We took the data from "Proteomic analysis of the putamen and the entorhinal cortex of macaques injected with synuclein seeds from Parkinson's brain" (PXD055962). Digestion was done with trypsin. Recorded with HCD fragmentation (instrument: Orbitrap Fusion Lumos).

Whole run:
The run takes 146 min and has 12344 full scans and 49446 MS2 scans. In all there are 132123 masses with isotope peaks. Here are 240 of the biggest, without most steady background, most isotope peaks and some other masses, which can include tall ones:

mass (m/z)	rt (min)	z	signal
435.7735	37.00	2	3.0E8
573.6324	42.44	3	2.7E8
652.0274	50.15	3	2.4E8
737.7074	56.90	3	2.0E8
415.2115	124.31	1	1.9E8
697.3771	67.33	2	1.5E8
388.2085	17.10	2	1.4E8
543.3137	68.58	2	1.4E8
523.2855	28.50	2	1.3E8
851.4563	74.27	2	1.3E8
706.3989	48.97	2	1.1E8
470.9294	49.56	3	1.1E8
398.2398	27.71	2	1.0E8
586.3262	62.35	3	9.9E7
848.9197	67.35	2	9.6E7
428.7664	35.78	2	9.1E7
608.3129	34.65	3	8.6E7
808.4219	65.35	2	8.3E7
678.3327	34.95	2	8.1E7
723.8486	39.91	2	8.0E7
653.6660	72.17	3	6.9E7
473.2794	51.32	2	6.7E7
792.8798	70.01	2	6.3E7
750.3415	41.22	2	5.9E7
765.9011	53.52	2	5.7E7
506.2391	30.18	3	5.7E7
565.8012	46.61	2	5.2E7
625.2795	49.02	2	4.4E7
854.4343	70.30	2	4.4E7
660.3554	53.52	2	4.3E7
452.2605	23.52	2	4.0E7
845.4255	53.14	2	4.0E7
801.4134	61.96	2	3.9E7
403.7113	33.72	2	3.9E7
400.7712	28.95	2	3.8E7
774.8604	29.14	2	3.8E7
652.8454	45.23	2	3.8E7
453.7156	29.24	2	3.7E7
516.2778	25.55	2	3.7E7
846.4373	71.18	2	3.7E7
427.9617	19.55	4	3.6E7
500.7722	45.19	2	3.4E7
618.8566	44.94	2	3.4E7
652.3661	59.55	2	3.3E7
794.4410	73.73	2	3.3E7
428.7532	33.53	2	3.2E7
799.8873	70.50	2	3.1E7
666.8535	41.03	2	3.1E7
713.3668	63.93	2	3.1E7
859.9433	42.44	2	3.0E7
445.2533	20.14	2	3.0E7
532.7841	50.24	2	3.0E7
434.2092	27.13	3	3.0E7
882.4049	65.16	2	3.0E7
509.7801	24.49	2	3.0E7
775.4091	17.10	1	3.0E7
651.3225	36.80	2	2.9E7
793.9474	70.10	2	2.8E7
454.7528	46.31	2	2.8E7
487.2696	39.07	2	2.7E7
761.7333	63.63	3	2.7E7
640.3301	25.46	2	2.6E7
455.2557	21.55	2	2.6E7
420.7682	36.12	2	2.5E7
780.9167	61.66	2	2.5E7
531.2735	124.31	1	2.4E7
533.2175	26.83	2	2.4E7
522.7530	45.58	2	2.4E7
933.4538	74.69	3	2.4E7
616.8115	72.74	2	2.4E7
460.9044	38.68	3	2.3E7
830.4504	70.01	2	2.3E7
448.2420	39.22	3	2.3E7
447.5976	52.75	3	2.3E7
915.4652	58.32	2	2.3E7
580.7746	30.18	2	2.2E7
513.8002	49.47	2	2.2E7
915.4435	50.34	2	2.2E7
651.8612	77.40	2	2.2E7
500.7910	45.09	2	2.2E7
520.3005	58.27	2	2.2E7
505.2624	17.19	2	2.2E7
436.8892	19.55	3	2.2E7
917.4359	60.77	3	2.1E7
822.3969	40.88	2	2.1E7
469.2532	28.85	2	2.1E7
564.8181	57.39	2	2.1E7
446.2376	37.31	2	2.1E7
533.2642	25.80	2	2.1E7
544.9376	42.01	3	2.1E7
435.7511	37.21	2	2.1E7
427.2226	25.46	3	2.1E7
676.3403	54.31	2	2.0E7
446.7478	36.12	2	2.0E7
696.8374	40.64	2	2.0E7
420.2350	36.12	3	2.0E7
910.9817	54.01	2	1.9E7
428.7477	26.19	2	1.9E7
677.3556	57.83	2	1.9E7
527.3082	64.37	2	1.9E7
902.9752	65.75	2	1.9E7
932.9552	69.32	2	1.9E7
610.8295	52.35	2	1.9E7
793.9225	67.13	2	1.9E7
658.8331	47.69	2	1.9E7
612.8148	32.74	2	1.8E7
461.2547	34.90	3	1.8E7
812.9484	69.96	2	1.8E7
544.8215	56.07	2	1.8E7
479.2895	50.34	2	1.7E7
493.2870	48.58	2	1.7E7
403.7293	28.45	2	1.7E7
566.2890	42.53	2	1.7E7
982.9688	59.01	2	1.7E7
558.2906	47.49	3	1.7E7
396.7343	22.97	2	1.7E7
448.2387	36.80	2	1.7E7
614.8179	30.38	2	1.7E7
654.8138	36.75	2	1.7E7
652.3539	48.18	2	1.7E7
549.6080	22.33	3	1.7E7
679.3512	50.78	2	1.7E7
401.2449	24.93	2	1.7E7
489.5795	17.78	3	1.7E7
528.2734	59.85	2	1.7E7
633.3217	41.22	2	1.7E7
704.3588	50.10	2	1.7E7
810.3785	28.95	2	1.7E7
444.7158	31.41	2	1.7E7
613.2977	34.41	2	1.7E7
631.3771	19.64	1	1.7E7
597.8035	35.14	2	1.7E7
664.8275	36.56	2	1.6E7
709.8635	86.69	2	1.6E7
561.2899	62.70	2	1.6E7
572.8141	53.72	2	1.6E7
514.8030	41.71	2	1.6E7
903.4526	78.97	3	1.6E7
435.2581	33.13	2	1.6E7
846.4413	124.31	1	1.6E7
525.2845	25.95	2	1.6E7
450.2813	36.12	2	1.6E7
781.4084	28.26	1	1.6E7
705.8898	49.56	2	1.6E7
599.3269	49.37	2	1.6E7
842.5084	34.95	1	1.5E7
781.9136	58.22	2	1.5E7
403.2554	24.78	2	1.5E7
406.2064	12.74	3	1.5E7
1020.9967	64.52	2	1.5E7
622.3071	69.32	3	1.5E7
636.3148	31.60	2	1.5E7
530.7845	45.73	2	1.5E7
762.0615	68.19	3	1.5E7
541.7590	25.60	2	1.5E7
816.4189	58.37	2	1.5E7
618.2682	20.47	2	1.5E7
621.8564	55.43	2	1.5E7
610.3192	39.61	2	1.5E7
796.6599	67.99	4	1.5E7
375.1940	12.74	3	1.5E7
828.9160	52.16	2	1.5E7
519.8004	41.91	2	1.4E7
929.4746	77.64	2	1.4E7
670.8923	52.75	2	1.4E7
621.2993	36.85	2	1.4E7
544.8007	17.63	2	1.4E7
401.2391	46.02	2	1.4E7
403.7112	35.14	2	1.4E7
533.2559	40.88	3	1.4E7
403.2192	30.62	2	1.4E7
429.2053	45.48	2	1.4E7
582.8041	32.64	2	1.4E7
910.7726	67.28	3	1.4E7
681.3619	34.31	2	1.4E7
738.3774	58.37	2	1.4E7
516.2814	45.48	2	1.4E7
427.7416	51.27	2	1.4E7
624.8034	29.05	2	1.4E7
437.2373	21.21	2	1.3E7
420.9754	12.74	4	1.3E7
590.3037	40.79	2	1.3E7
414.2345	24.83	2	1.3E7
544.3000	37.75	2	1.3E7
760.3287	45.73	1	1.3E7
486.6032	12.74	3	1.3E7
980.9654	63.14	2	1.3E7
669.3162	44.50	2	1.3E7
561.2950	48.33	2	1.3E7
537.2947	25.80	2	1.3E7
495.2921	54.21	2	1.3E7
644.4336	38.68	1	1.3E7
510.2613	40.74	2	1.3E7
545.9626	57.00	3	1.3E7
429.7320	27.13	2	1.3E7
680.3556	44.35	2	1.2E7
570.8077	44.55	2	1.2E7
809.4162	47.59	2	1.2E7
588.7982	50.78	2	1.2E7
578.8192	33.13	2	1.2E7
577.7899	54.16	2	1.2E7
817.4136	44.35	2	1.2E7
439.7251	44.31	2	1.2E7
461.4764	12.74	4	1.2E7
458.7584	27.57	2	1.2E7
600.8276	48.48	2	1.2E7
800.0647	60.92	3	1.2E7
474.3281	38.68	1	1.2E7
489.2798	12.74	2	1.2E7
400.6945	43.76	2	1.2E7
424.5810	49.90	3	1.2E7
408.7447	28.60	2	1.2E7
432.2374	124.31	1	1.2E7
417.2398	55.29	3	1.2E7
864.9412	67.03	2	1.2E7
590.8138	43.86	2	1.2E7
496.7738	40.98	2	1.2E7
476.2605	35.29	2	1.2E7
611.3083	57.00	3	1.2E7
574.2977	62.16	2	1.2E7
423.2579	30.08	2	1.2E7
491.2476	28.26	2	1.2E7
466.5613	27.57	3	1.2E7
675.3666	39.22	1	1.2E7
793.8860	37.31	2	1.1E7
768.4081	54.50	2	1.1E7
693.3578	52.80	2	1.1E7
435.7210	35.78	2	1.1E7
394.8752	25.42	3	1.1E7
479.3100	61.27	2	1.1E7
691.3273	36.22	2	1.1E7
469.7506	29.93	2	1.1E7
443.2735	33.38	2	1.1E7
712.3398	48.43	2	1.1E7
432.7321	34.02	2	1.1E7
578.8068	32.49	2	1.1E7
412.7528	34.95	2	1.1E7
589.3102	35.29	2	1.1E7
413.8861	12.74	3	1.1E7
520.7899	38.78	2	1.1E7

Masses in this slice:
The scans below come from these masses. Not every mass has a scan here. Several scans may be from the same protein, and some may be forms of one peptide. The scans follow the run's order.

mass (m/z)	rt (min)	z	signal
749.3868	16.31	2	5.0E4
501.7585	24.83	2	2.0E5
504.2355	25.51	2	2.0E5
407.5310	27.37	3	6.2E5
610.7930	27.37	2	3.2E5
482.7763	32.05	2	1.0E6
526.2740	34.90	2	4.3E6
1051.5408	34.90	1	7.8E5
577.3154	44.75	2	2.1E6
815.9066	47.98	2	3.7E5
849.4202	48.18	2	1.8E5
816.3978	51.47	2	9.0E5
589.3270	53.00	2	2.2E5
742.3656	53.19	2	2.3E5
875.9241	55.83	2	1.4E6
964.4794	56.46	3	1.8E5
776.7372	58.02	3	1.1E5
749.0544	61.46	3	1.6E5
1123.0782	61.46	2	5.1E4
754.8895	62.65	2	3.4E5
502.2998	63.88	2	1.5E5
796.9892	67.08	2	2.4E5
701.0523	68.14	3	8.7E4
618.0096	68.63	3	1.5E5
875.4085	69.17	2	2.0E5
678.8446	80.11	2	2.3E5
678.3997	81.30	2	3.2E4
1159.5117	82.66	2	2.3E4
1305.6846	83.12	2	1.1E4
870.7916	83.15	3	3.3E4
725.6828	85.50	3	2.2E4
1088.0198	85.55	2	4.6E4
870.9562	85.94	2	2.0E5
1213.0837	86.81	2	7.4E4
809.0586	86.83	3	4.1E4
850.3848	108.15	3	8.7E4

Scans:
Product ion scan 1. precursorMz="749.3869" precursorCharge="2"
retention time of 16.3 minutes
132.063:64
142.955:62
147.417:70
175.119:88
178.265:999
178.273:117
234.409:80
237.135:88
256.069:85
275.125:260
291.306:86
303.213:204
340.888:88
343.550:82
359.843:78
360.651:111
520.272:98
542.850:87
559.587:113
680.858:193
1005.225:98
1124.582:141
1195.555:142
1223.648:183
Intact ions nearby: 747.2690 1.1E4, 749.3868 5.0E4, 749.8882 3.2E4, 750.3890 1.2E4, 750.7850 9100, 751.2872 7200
Top candidate: HHVLHDQNVDKR
Estimated confidence: good
Fragment ions: {"175.119": "y1+", "275.125": "b2+", "303.213": "y2+", "680.858": "y11++", "1124.582": "y9+", "1195.555": "b10+", "1223.648": "y10+"}

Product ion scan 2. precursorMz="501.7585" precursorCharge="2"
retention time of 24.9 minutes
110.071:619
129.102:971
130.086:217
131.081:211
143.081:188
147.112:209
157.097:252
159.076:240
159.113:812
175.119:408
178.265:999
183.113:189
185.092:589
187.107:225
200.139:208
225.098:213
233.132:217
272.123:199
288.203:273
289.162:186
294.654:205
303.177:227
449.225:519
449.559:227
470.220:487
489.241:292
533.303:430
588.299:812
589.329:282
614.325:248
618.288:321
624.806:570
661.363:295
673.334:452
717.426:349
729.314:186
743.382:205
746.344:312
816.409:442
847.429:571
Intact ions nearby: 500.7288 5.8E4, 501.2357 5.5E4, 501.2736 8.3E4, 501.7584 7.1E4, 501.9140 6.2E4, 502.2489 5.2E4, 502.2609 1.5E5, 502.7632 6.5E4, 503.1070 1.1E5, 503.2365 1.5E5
Top candidate: SVIDPSEQK
Estimated confidence: tentative
Fragment ions: {"129.102": "y1-H2O+", "130.086": "y1-NH3+", "147.112": "y1+", "159.113": "a2+", "187.107": "b2+", "294.654": "y5++", "588.299": "y5+", "816.409": "y7+"}
Likely also present: GVDAQGTLSR, charge 2, m/z 502.26; its peaks: b2+ 157.097, y1+ 175.119, b3+ 272.123, y5+ 533.303, y6+ 661.363, y8+ 847.429

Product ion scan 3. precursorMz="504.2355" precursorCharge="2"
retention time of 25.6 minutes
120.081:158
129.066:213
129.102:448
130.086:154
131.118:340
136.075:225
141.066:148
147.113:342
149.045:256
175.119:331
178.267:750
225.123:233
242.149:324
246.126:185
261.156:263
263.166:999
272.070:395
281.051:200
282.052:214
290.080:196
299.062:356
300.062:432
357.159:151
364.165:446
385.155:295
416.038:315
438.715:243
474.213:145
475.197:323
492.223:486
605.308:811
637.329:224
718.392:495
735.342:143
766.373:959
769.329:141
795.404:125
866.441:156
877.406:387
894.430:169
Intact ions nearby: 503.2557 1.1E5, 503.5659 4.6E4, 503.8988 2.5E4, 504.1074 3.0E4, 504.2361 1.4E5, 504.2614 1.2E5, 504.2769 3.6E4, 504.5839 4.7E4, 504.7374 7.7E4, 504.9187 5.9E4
Top candidate: EC(+57.02)IIQGC(+57.02)K
Estimated confidence: firm
Fragment ions: {"129.102": "y1-H2O+", "130.086": "y1-NH3+", "147.113": "y1+", "272.070": "b2-H2O+", "290.080": "b2+", "364.165": "y3+", "385.155": "b3-H2O+", "474.213": "y4-H2O+", "475.197": "y4-NH3+", "492.223": "y4+", "605.308": "y5+", "718.392": "y6+"}

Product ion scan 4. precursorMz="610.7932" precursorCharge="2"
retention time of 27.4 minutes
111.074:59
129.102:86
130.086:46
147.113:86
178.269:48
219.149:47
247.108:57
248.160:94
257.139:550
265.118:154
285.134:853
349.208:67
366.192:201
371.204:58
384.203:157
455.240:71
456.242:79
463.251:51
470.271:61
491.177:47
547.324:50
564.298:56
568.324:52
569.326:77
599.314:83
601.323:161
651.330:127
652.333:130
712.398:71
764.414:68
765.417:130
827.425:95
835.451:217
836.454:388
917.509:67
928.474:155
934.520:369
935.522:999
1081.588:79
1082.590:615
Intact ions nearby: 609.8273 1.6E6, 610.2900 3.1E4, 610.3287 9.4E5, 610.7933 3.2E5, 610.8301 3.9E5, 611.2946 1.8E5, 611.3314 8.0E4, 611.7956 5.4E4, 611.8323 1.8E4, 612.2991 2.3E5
Top candidate: EYTDLEVSHK
Estimated confidence: good
Fragment ions: {"129.102": "y1-H2O+", "130.086": "y1-NH3+", "147.113": "y1+", "265.118": "a2+", "371.204": "y3+", "470.271": "y4+", "491.177": "b4-H2O+", "599.314": "y5+", "712.398": "y6+", "827.425": "y7+", "928.474": "y8+"}
Likely also present: HFVALSTNTTK, charge 2, m/z 609.83; its peaks: y2+ 248.160, b2+ 285.134, y3+ 349.208, b3+ 384.203, b4+ 455.240, y4+ 463.251, y5+ 564.298, b5+ 568.324, y6+ 651.330, y7+ 764.414, y8+ 835.451, y9+ 934.520, y10+ 1081.588

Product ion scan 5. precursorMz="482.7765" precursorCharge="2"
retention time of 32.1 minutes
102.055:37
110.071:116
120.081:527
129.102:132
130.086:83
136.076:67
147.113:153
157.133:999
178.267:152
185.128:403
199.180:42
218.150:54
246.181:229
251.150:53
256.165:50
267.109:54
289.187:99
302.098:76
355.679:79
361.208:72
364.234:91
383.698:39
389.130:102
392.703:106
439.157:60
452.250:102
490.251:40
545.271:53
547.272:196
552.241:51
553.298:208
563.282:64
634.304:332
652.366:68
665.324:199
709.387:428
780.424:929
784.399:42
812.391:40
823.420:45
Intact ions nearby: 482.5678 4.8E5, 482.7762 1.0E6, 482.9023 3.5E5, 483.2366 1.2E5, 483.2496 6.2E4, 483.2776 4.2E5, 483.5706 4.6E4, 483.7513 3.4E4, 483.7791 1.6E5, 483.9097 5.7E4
Top candidate: ALAGVTYAAK
Estimated confidence: firm
Fragment ions: {"129.102": "y1-H2O+", "130.086": "y1-NH3+", "136.076": "immonium Y", "147.113": "y1+", "157.133": "a2+", "185.128": "b2+", "218.150": "y2+", "256.165": "b3+", "289.187": "y3+", "452.250": "y4+", "553.298": "y5+", "652.366": "y6+", "709.387": "y7+", "780.424": "y8+"}

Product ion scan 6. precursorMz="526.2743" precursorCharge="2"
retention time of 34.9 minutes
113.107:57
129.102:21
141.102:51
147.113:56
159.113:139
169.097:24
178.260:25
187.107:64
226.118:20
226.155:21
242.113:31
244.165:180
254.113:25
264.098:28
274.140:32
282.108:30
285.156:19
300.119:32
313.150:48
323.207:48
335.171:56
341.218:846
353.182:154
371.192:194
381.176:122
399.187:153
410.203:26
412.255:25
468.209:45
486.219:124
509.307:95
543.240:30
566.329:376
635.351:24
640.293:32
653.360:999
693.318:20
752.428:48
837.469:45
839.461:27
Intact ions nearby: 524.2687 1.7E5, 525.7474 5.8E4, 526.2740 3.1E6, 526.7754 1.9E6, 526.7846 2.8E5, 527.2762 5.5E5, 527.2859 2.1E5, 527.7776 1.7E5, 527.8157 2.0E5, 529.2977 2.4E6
Top candidate: (-17.03)-QTSVSGPAPPK
Estimated confidence: firm
Fragment ions: {"129.102": "y1-H2O+", "141.102": "int(PA-CO)", "147.113": "y1+", "159.113": "int(SV-CO)", "169.097": "int(PA)", "187.107": "int(SV)", "226.118": "int(GPA)", "226.155": "y2-H2O+", "242.113": "int(SGP)", "244.165": "y2+", "274.140": "int(SVS)", "282.108": "b3-H2O+", "300.119": "b3+", "313.150": "int(SGPA)", "323.207": "y3-H2O+", "341.218": "y3+", "371.192": "a4+", "381.176": "b4-H2O+", "399.187": "b4+", "412.255": "y4+", "468.209": "b5-H2O+", "486.219": "b5+", "509.307": "y5+", "543.240": "b6+", "566.329": "y6+", "635.351": "y7-H2O+", "640.293": "b7+", "653.360": "y7+", "693.318": "b8-H2O+", "752.428": "y8+", "839.461": "y9+"}

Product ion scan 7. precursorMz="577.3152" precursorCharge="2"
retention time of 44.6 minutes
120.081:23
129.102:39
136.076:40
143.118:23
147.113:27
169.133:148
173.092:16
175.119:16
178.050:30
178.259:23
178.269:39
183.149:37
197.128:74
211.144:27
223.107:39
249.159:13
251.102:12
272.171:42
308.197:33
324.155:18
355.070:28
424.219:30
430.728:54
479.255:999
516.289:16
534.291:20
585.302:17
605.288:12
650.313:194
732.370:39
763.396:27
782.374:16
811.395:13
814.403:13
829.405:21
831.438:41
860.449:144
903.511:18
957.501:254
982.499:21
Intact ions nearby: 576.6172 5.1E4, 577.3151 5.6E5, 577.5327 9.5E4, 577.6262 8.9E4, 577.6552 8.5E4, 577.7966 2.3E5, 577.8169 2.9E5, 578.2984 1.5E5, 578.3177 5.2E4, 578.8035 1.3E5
Top candidate: PVPPIPEYGGK
Estimated confidence: firm
Fragment ions: {"129.102": "y1-H2O+", "136.076": "immonium Y", "147.113": "y1+", "169.133": "a2+", "183.149": "int(PI-CO)", "197.128": "b2+", "211.144": "int(PI)", "308.197": "int(PPI)", "424.219": "y4+", "430.728": "y8++", "479.255": "y9++", "534.291": "int(PPIPE)", "650.313": "y6+", "763.396": "y7+", "860.449": "y8+", "957.501": "y9+"}

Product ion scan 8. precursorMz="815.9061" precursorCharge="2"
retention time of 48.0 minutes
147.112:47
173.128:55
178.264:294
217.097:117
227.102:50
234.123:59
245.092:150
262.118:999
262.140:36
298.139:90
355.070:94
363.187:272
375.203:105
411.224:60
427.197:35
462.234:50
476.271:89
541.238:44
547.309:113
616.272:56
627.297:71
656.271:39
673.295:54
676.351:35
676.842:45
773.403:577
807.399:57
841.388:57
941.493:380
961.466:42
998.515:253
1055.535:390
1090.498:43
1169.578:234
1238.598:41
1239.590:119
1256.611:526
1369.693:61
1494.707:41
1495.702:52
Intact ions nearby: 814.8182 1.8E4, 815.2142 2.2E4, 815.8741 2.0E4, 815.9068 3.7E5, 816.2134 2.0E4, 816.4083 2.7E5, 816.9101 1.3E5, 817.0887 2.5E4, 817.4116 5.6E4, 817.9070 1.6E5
Top candidate: FNISNGGPAPEAITDK
Estimated confidence: firm
Fragment ions: {"147.112": "y1+", "227.102": "int(PE)", "234.123": "a2+", "245.092": "b2-NH3+", "262.118": "b2+", "262.140": "y2+", "298.139": "int(APE)", "363.187": "y3+", "375.203": "b3+", "411.224": "int(PEAI)", "462.234": "b4+", "476.271": "y4+", "547.309": "y5+", "616.272": "b6-NH3+", "627.297": "int(PEAITD)", "673.295": "b7-NH3+", "676.351": "y6+", "676.842": "y14-NH3++", "773.403": "y7+", "807.399": "p-NH3++", "841.388": "b9-NH3+", "941.493": "y9+", "998.515": "y10+", "1055.535": "y11+", "1169.578": "y12+", "1238.598": "y13-H2O+", "1239.590": "y13-NH3+", "1256.611": "y13+"}

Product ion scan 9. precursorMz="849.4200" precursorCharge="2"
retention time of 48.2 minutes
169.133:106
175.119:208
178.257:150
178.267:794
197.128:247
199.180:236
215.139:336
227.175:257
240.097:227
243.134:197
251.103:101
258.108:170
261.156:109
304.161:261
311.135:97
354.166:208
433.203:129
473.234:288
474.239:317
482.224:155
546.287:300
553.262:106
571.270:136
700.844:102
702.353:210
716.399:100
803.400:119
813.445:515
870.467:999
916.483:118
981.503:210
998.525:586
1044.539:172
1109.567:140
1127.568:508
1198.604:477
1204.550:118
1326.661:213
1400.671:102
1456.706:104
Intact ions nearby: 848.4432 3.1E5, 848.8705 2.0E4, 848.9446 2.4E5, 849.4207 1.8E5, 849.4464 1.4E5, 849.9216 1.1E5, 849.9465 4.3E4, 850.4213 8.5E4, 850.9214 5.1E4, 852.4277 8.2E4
Top candidate: ELEQAEQGPGLLEER
Estimated confidence: firm
Fragment ions: {"175.119": "y1+", "199.180": "int(LL-CO)", "215.139": "a2+", "227.175": "int(LL)", "240.097": "int(EQ-H2O)", "243.134": "b2+", "258.108": "int(EQ)", "304.161": "y2+", "354.166": "b3-H2O+", "433.203": "y3+", "482.224": "b4-H2O+", "546.287": "y4+", "553.262": "b5-H2O+", "571.270": "b5+", "716.399": "y6+", "813.445": "y7+", "870.467": "y8+", "981.503": "y9-NH3+", "998.525": "y9+", "1109.567": "y10-H2O+", "1127.568": "y10+", "1198.604": "y11+", "1326.661": "y12+"}

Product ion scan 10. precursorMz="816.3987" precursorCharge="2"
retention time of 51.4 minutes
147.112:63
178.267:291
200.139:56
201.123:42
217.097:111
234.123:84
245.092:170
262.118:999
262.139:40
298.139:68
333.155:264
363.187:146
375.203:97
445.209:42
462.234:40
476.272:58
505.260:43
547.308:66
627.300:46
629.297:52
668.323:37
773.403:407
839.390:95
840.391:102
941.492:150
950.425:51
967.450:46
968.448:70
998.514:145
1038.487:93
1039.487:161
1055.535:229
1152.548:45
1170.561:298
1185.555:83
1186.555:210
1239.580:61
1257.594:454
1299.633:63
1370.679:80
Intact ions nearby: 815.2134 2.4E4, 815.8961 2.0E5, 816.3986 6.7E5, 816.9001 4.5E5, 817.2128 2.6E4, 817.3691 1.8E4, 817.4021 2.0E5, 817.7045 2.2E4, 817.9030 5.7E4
Relative to scan 8, this peptide measures about 0.99 Da heavier. The peaks in common include scan 8's y2+, y3+, y4+, y5+, y7+, y9+, y10+ and y11+. Shifted by that mass: scan 8's y12+ to 1170.561, y13+ to 1257.594.
Top candidate: FNISN(+0.98)GGPAPEAITDK
Estimated confidence: firm
Fragment ions: {"147.112": "y1+", "201.123": "int(IS)", "234.123": "a2+", "245.092": "b2-NH3+", "262.118": "b2+", "262.139": "y2+", "298.139": "int(APE)", "363.187": "y3+", "375.203": "b3+", "445.209": "b4-NH3+", "462.234": "b4+", "476.272": "y4+", "547.308": "y5+", "627.300": "int(PEAITD)", "629.297": "y13++", "773.403": "y7+", "941.492": "y9+", "998.514": "y10+", "1055.535": "y11+", "1152.548": "y12-H2O+", "1170.561": "y12+", "1239.580": "y13-H2O+", "1257.594": "y13+"}

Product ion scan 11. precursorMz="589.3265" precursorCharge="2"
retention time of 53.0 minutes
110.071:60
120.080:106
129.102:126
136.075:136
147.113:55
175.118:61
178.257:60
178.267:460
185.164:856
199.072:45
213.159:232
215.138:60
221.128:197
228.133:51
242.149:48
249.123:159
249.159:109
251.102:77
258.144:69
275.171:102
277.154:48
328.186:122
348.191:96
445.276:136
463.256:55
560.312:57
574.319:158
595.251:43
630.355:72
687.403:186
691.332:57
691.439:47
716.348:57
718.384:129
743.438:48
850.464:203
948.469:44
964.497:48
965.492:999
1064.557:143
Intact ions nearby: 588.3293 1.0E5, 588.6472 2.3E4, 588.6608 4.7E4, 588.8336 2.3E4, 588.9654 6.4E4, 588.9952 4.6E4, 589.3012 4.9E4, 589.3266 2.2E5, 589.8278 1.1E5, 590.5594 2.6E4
Top candidate: LVDYLEGIQK
Estimated confidence: firm
Fragment ions: {"129.102": "y1-H2O+", "136.075": "immonium Y", "147.113": "y1+", "185.164": "a2+", "213.159": "b2+", "242.149": "int(IQ)", "249.159": "int(YL-CO)", "258.144": "y2-NH3+", "275.171": "y2+", "277.154": "int(YL)", "328.186": "b3+", "445.276": "y4+", "574.319": "y5+", "687.403": "y6+", "850.464": "y7+", "948.469": "y8-NH3+", "965.492": "y8+", "1064.557": "y9+"}

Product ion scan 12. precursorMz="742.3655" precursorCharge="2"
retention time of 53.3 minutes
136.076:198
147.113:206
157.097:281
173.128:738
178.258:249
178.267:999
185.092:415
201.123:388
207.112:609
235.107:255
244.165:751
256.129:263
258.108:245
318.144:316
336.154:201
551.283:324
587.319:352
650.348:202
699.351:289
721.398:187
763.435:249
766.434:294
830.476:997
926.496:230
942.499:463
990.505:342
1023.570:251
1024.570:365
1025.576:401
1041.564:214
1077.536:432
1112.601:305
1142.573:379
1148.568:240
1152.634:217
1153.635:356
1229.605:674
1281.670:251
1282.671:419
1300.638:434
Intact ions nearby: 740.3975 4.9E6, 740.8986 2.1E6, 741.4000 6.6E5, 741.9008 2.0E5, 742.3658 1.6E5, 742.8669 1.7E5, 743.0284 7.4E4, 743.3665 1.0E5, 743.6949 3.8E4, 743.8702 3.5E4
Top candidate: SFTASC(+57.02)PVSGFVPK
Estimated confidence: firm
Fragment ions: {"147.113": "y1+", "207.112": "a2+", "235.107": "b2+", "244.165": "y2+", "318.144": "b3-H2O+", "336.154": "b3+", "587.319": "int(PVSGFV)", "830.476": "y8+", "990.505": "y9+", "1077.536": "y10+", "1148.568": "y11+"}
Likely also present: SPASDTYIVFGEAK, charge 2, m/z 742.87; its peaks: b2+ 185.092, b3+ 256.129, y5+ 551.283, y6+ 650.348, y7+ 763.435, y8+ 926.496, y10+ 1142.573, y11+ 1229.605, y12+ 1300.638

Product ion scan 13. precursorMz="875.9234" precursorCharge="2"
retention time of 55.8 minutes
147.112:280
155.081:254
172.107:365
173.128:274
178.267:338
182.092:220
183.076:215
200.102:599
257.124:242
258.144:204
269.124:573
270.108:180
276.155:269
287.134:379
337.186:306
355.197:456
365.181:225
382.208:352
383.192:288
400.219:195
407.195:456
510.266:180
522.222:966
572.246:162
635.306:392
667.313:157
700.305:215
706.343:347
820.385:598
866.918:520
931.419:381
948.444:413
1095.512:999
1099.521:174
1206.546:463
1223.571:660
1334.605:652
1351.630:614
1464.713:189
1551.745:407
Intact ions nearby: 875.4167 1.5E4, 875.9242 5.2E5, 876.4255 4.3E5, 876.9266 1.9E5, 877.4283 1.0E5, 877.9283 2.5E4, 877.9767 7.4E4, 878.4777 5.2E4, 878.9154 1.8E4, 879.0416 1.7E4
Top candidate: QASIQQFQNAIDMEK
Estimated confidence: firm
Fragment ions: {"147.112": "y1+", "172.107": "a2+", "182.092": "b2-H2O+", "183.076": "b2-NH3+", "200.102": "b2+", "257.124": "int(QQ)", "258.144": "y2-H2O+", "269.124": "b3-H2O+", "270.108": "b3-NH3+", "276.155": "y2+", "287.134": "b3+", "382.208": "b4-H2O+", "383.192": "b4-NH3+", "400.219": "b4+", "407.195": "y3+", "510.266": "b5-H2O+", "522.222": "y4+", "635.306": "y5+", "667.313": "y11-H2O++", "706.343": "y6+", "820.385": "y7+", "866.918": "p-H2O++", "931.419": "y8-NH3+", "948.444": "y8+", "1095.512": "y9+", "1099.521": "b10-NH3+", "1206.546": "y10-NH3+", "1223.571": "y10+", "1334.605": "y11-NH3+", "1351.630": "y11+", "1464.713": "y12+", "1551.745": "y13+"}

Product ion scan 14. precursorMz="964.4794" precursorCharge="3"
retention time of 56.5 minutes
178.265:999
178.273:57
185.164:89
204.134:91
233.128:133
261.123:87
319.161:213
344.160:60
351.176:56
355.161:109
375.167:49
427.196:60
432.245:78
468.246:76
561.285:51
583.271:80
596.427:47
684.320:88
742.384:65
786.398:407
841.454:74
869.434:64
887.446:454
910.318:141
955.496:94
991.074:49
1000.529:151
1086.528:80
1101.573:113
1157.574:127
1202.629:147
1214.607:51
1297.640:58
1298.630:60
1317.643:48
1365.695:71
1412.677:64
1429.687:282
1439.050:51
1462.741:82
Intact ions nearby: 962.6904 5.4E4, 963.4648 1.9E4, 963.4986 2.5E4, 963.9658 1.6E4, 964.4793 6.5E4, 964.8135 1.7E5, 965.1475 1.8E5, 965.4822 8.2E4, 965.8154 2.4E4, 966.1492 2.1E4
Top candidate: IVQTYHVNMAGTNPYTTITPQEIN(+0.98)GK
Estimated confidence: firm
Fragment ions: {"185.164": "a2+", "204.134": "y2+", "233.128": "int(PY-CO)", "261.123": "int(PY)", "319.161": "y3+", "351.176": "int(HVN)", "355.161": "int(PQE)", "375.167": "int(NPY)", "432.245": "y4+", "468.246": "int(PQEI)", "561.285": "y5+", "583.271": "int(PQEIN(+0.98))", "742.384": "b6+", "786.398": "y7+", "841.454": "b7+", "869.434": "y8-H2O+", "887.446": "y8+", "955.496": "b8+", "1000.529": "y9+", "1086.528": "b9+", "1101.573": "y10+", "1157.574": "b10+", "1202.629": "y11+", "1214.607": "b11+", "1297.640": "b12-H2O+", "1298.630": "b12-NH3+", "1365.695": "y12+", "1429.687": "b13+", "1462.741": "y13+"}

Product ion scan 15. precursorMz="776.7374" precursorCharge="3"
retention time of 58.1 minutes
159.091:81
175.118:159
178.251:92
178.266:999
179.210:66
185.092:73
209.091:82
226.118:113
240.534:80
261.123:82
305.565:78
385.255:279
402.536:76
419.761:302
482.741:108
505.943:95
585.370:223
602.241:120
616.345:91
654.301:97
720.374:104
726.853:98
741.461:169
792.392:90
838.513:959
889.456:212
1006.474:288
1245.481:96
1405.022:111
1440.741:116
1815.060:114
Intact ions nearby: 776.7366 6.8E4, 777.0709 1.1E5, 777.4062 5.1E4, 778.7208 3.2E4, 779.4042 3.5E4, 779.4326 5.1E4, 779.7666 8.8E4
Top candidate: NKPYISWPSSGGSEPGVTVPLR
Estimated confidence: good
Fragment ions: {"159.091": "immonium W", "175.118": "y1+", "185.092": "int(PS)", "226.118": "b2-NH3+", "261.123": "int(PY)", "385.255": "y3+", "419.761": "y8++", "585.370": "y5+", "616.345": "b5+", "720.374": "y15++", "741.461": "y7+", "838.513": "y8+", "889.456": "b7+"}

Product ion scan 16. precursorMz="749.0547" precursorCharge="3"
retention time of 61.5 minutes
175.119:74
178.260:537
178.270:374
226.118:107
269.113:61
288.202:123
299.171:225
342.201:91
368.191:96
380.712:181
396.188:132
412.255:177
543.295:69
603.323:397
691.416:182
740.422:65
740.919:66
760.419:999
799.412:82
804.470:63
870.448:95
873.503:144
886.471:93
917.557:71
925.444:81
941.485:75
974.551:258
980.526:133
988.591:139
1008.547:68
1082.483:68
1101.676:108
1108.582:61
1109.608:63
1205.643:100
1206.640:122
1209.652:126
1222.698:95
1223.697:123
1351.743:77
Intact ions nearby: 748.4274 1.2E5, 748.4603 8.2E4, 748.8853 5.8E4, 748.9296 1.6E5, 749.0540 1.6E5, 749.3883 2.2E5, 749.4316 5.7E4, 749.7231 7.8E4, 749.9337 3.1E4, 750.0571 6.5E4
Top candidate: AVQLMQQAASN(+0.98)GATLPSALSASK
Estimated confidence: good
Fragment ions: {"299.171": "b3+", "380.712": "y8++", "412.255": "b4+", "543.295": "b5+", "760.419": "y8+", "799.412": "b7+", "870.448": "b8+", "873.503": "y9+", "941.485": "b9+", "974.551": "y10+"}

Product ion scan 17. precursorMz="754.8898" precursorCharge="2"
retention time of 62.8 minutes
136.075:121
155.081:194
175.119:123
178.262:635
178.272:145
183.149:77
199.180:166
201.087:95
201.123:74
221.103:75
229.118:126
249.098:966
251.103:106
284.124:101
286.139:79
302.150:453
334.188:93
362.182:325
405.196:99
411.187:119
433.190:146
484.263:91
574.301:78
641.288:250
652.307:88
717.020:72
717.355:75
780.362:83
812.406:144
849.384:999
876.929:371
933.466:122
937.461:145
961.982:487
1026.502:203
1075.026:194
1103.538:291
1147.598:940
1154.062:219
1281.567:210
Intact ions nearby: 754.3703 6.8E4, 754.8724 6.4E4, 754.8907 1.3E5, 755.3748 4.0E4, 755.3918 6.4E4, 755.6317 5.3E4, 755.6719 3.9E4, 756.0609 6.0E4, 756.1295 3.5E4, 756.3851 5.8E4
Top candidate: (-17.03)-QHIPLEEYAANLK
Estimated confidence: good
Fragment ions: {"136.075": "immonium Y", "221.103": "a2+", "249.098": "b2+", "334.188": "a3+", "362.182": "b3+", "574.301": "y10++", "937.461": "y8+", "1147.598": "y10+"}

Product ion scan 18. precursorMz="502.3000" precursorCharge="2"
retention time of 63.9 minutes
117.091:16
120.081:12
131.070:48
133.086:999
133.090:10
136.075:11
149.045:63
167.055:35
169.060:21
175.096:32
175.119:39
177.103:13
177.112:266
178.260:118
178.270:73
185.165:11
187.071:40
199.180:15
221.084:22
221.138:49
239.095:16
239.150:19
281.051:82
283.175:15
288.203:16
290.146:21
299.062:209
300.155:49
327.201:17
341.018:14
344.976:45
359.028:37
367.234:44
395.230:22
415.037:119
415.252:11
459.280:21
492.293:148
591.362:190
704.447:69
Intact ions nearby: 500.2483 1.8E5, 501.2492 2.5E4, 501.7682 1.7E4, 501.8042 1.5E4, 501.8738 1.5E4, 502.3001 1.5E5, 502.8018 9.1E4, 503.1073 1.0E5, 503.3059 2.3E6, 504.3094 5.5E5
Top candidate: EGLIVGFIR
Estimated confidence: firm
Fragment ions: {"120.081": "immonium F", "169.060": "b2-H2O+", "175.119": "y1+", "187.071": "b2+", "288.203": "y2+", "300.155": "b3+", "395.230": "b4-H2O+", "492.293": "y4+", "591.362": "y5+", "704.447": "y6+"}

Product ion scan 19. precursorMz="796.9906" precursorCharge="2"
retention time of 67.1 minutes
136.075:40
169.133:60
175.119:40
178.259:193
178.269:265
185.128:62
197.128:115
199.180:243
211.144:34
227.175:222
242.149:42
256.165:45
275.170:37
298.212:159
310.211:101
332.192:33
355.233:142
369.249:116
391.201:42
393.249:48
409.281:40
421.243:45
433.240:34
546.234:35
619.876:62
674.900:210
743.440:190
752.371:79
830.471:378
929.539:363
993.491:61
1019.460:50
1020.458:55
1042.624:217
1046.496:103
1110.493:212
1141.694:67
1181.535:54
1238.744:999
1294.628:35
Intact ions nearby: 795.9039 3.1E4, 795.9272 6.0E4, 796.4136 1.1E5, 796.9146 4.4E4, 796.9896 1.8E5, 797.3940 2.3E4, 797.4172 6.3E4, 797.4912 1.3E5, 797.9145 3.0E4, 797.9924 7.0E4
Top candidate: LLQPVIVSPSGTILR
Estimated confidence: firm
Fragment ions: {"169.133": "int(PV-CO)", "175.119": "y1+", "197.128": "int(PV)", "199.180": "a2+", "227.175": "b2+", "242.149": "int(LQ)", "310.211": "int(PVI)", "355.233": "b3+", "409.281": "int(PVIV)", "619.876": "y12++", "674.900": "y13-H2O++", "743.440": "y7+", "830.471": "y8+", "929.539": "y9+", "1042.624": "y10+", "1141.694": "y11+", "1238.744": "y12+"}
Likely also present: ILALAPTFEMNPM(+15.99)K, charge 2, m/z 796.41; its peaks: b3+ 298.212, y3+ 391.201, y9+ 1110.493, y10+ 1181.535

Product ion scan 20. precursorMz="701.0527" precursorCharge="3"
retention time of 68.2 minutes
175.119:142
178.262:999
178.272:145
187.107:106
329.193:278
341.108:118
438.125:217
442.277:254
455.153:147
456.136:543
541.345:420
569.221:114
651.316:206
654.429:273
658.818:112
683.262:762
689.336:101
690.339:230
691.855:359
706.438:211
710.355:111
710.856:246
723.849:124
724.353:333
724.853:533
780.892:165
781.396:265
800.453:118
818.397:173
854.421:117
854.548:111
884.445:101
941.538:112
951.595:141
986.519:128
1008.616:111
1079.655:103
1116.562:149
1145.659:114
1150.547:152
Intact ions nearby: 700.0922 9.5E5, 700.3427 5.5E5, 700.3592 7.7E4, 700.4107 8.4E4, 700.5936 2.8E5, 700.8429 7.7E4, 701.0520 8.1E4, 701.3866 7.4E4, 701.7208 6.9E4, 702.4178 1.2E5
Top candidate: YGSSLLHTYAGPSLLVLGPR
Estimated confidence: good
Fragment ions: {"175.119": "y1+", "329.193": "y3+", "442.277": "y4+", "541.345": "y5+", "654.429": "y6+", "658.818": "b13-H2O++", "724.353": "b14++", "724.853": "b14++ isotope", "854.548": "y8+", "951.595": "y9+", "1008.616": "y10+", "1079.655": "y11+", "1150.547": "b11+"}

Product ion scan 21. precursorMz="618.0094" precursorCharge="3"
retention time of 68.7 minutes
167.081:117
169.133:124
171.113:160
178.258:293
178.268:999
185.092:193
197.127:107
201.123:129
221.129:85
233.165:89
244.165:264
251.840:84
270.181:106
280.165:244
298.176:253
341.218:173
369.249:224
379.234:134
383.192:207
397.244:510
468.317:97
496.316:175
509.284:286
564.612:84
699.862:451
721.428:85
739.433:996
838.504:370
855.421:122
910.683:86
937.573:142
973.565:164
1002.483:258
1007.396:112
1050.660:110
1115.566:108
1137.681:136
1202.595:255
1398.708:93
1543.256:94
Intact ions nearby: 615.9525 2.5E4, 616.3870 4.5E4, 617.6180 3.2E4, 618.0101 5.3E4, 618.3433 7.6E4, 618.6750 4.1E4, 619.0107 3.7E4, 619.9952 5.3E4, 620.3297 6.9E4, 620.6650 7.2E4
Top candidate: GLVAIPVSIFC(+57.02)SVPHQK
Estimated confidence: firm
Fragment ions: {"171.113": "b2+", "270.181": "b3+", "341.218": "b4+", "397.244": "int(IPVS)", "509.284": "y4+", "699.862": "y12++", "855.421": "y7+", "1002.483": "y8+", "1115.566": "y9+", "1202.595": "y10+", "1398.708": "y12+"}

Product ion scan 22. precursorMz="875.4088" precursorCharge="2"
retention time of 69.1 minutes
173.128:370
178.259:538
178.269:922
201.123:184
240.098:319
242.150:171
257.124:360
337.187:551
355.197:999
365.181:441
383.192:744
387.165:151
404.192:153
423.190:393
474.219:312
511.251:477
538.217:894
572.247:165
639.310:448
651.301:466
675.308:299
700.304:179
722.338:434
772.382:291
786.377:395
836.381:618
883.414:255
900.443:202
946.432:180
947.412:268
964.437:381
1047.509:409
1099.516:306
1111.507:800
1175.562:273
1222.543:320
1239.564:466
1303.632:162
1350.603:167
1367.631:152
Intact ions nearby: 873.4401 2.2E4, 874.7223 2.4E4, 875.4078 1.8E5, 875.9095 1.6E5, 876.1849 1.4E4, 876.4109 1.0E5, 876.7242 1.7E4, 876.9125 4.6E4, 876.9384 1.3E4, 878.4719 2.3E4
Top candidate: (-17.03)-QASIQQFQNAIDM(+15.99)EK
Estimated confidence: firm
Fragment ions: {"173.128": "int(SI-CO)", "201.123": "int(SI)", "242.150": "int(IQ)", "257.124": "int(QQ)", "355.197": "a4+", "365.181": "b4-H2O+", "383.192": "b4+", "404.192": "int(QQF)", "423.190": "y3+", "474.219": "y4-CH4SO+", "511.251": "b5+", "538.217": "y4+", "639.310": "b6+", "651.301": "y5+", "675.308": "y11-H2O++", "722.338": "y6+", "772.382": "y7-CH4SO+", "786.377": "b7+", "836.381": "y7+", "900.443": "y8-CH4SO+", "946.432": "y8-H2O+", "947.412": "y8-NH3+", "964.437": "y8+", "1047.509": "y9-CH4SO+", "1099.516": "b10+", "1111.507": "y9+", "1175.562": "y10-CH4SO+", "1222.543": "y10-NH3+", "1239.564": "y10+", "1303.632": "y11-CH4SO+", "1350.603": "y11-NH3+", "1367.631": "y11+"}

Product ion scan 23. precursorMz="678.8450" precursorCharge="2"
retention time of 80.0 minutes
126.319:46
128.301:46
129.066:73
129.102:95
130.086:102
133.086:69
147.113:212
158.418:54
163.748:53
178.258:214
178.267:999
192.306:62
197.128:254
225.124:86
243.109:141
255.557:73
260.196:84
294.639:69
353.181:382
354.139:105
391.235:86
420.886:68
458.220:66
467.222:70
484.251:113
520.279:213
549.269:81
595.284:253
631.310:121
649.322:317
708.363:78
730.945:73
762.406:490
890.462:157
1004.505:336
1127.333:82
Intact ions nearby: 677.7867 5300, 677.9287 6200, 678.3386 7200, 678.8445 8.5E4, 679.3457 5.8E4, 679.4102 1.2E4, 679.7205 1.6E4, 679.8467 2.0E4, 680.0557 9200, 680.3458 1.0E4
Top candidate: (-17.03)-QIQNQLEEMLK
Estimated confidence: firm
Fragment ions: {"129.102": "y1-H2O+", "130.086": "y1-NH3+", "147.113": "y1+", "197.128": "a2+", "225.124": "b2+", "243.109": "int(QN)", "260.196": "y2+", "353.181": "b3+", "391.235": "y3+", "467.222": "b4+", "484.251": "int(IQNQ)", "520.279": "y4+", "595.284": "b5+", "631.310": "y5-H2O+", "649.322": "y5+", "708.363": "b6+", "762.406": "y6+", "890.462": "y7+", "1004.505": "y8+"}

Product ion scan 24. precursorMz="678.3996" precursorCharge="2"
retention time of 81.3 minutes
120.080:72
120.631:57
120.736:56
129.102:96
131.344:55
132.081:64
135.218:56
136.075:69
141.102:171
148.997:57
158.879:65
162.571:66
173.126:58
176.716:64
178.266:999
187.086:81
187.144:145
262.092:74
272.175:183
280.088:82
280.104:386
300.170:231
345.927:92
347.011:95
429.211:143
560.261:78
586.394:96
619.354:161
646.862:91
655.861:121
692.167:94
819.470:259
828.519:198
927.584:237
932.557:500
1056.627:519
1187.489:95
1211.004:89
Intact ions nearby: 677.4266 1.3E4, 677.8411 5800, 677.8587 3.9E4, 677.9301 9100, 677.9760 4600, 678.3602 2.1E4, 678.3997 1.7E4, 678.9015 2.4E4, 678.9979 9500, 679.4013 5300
Top candidate: IWEVELINVLK
Estimated confidence: good
Fragment ions: {"129.102": "y1-H2O+", "272.175": "a2+", "300.170": "b2+", "429.211": "b3+", "586.394": "y5+", "828.519": "y7+", "927.584": "y8+", "1056.627": "y9+"}

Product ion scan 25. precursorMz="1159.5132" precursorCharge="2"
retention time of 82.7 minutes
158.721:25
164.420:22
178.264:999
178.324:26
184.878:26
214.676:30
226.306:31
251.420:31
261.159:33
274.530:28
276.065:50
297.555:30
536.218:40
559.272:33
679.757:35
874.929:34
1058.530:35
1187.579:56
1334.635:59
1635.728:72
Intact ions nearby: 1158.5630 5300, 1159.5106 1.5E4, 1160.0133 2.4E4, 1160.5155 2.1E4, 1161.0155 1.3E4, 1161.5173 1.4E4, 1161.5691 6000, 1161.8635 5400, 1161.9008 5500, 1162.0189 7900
Top candidate: LFC(+57.02)DFGDEFEVLDATGEEPK
Estimated confidence: good
Fragment ions: {"261.159": "b2+", "536.218": "b4+", "559.272": "y5+", "1058.530": "y10+", "1187.579": "y11+", "1334.635": "y12+", "1635.728": "y15+"}

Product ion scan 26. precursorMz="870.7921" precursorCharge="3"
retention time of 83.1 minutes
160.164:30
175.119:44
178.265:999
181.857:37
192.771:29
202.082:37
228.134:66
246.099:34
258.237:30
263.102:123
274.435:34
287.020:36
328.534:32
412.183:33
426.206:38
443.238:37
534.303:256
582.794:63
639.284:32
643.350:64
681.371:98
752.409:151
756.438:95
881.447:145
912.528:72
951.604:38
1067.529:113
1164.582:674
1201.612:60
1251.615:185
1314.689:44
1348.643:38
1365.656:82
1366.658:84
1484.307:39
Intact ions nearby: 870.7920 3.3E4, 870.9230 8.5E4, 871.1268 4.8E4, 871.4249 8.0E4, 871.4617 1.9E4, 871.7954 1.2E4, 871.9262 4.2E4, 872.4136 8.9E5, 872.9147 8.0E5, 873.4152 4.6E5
Top candidate: VPADVDPLTITSSLSSDGVLTVNGPR
Estimated confidence: good
Fragment ions: {"175.119": "y1+", "426.206": "y4-NH3+", "443.238": "y4+", "643.350": "y6+", "756.438": "y7+", "912.528": "y9+", "1201.612": "y12+", "1314.689": "y13+"}
Likely also present: FDLNSPWEAFPVYR, charge 2, m/z 870.92; its peaks: b2+ 263.102, y4+ 534.303, y5+ 681.371, y6+ 752.409, y7+ 881.447, y8+ 1067.529, y9+ 1164.582, y10+ 1251.615, y11+ 1365.656

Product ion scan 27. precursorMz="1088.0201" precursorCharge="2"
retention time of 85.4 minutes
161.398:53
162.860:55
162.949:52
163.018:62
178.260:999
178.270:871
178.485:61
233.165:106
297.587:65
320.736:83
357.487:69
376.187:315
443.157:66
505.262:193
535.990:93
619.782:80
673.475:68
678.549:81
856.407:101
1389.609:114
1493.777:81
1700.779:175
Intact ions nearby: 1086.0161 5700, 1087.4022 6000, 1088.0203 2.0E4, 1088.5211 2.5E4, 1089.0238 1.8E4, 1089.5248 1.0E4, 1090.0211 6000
Top candidate: FIDVPTLC(+57.02)EMLSYTPSSSK
Estimated confidence: good
Fragment ions: {"233.165": "a2+", "376.187": "b3+", "505.262": "y5+", "856.407": "y8+", "1389.609": "y12+", "1700.779": "y15+"}

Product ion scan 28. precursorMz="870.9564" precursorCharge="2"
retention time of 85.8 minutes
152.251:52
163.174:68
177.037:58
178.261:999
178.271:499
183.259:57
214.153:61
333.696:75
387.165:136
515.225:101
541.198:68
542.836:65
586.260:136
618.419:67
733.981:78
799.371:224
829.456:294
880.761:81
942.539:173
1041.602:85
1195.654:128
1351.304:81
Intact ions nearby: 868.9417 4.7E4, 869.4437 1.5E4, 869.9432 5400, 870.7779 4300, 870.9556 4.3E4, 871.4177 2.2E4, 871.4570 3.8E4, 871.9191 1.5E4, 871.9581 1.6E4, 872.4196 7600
Top candidate: (-17.03)-QFGAQANVIGPWIQTK
Estimated confidence: good
Fragment ions: {"387.165": "b4+", "515.225": "b5+", "586.260": "b6+", "799.371": "b8+", "829.456": "y7+", "942.539": "y8+", "1041.602": "y9+"}

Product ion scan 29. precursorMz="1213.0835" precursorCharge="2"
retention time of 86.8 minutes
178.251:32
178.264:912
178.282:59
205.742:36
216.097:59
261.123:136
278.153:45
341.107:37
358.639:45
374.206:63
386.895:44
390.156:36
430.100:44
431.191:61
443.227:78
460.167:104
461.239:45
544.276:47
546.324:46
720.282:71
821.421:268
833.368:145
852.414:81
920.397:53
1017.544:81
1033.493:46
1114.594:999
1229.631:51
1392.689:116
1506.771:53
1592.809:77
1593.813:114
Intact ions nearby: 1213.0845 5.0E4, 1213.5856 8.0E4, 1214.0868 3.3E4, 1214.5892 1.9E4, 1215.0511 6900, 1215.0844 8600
Top candidate: SQEDPYLSIYDPPVPDFAIMK
Estimated confidence: firm
Fragment ions: {"216.097": "b2+", "261.123": "y2-NH3+", "278.153": "y2+", "374.206": "y3-NH3+", "431.191": "int(PDFA)", "460.167": "b4+", "461.239": "int(PYLS)", "544.276": "int(PDFAI)", "720.282": "b6+", "821.421": "y7+", "833.368": "b7+", "920.397": "b8+", "1017.544": "y9+", "1033.493": "b9+", "1114.594": "y10+", "1229.631": "y11+", "1392.689": "y12+", "1592.809": "y14+", "1593.813": "y14+ isotope"}

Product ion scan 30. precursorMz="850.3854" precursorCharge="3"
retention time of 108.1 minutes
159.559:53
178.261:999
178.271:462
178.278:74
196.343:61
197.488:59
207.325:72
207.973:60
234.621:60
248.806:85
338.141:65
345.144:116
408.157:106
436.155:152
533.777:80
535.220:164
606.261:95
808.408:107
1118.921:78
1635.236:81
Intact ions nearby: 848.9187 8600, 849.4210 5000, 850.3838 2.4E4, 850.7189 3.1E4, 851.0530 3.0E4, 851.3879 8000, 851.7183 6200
Top candidate: no confident match

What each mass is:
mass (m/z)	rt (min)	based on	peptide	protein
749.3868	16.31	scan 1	HHVLHDQNVDKR	OGDH
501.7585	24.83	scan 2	SVIDPSEQK (only a guess)	a variant or close relative of ANKS1B, if the peptide is right
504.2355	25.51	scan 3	EC(+57.02)IIQGC(+57.02)K	IAH1
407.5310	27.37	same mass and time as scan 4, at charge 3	EYTDLEVSHK	RTN4
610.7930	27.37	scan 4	EYTDLEVSHK	RTN4
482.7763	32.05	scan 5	ALAGVTYAAK	BAIAP2
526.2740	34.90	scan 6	(-17.03)-QTSVSGPAPPK	SYN1
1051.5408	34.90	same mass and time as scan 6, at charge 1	(-17.03)-QTSVSGPAPPK	SYN1
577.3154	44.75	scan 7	PVPPIPEYGGK	ATP5PB
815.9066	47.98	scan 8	FNISNGGPAPEAITDK	Phosphoglucomutase-1 (A0A2I3N9B2)
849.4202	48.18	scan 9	ELEQAEQGPGLLEER	DOC2A
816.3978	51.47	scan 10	FNISN(+0.98)GGPAPEAITDK	Phosphoglucomutase-1 (A0A2I3N9B2)
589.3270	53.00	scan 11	LVDYLEGIQK	COA7
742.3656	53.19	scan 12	SFTASC(+57.02)PVSGFVPK	FAHD1
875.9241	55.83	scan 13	QASIQQFQNAIDMEK	ATP5PB
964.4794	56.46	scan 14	IVQTYHVNMAGTNPYTTITPQEIN(+0.98)GK	ACTN1
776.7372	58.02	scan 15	NKPYISWPSSGGSEPGVTVPLR	CDC42BPB
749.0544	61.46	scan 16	AVQLMQQAASN(+0.98)GATLPSALSASK	BAIAP2
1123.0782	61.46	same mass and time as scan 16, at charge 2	AVQLMQQAASN(+0.98)GATLPSALSASK	BAIAP2
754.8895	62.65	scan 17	(-17.03)-QHIPLEEYAANLK	IAH1
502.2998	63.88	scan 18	EGLIVGFIR	VPS51
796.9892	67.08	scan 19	LLQPVIVSPSGTILR	STXBP5
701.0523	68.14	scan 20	YGSSLLHTYAGPSLLVLGPR	MYO18A
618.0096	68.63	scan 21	GLVAIPVSIFC(+57.02)SVPHQK	KYAT1
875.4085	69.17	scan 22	(-17.03)-QASIQQFQNAIDM(+15.99)EK	ATP5PB
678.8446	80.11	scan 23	(-17.03)-QIQNQLEEMLK	BAIAP2
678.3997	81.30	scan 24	IWEVELINVLK	ANKS1B
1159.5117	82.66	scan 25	LFC(+57.02)DFGDEFEVLDATGEEPK	UBA6
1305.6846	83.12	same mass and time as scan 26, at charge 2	VPADVDPLTITSSLSSDGVLTVNGPR	CRYAB
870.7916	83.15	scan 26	VPADVDPLTITSSLSSDGVLTVNGPR	CRYAB
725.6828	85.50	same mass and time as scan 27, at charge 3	FIDVPTLC(+57.02)EMLSYTPSSSK	MPI
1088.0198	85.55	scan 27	FIDVPTLC(+57.02)EMLSYTPSSSK	MPI
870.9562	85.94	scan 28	(-17.03)-QFGAQANVIGPWIQTK	ACTN1
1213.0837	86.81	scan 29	SQEDPYLSIYDPPVPDFAIMK	MPI
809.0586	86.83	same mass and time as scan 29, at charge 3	SQEDPYLSIYDPPVPDFAIMK	MPI
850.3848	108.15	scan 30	no label	-

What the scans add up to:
- Scans 3 and 17: 2 peptides of Isoamyl acetate-hydrolyzing esterase 1 homolog (IAH1, A0A096NIV5, Papio anubis). These scans cover residues 100-112 and 144-151 of its 248 residues.
- Scans 5, 16 and 23: 3 peptides of BAR/IMD domain-containing adapter protein 2 (BAIAP2, A0A096NTD4, Papio anubis). These scans cover residues 41-50, 85-95 and 240-262 of its 552 residues.
- Scans 7, 13 and 22: 2 peptides of ATP synthase subunit b (ATP5PB, A0A096N2L0, Papio anubis). These scans cover residues 43-53 and 140-154 of its 256 residues.
- Scans 14 and 28: 2 peptides of Actinin alpha 1 (ACTN1, A0A096NVR2, Papio anubis). These scans cover residues 578-603 and 634-649 of its 914 residues.
- Scans 27 and 29: 2 peptides of Mannose-6-phosphate isomerase (MPI, A0A096NMS2, Papio anubis). These scans cover residues 304-322 and 331-351 of its 425 residues.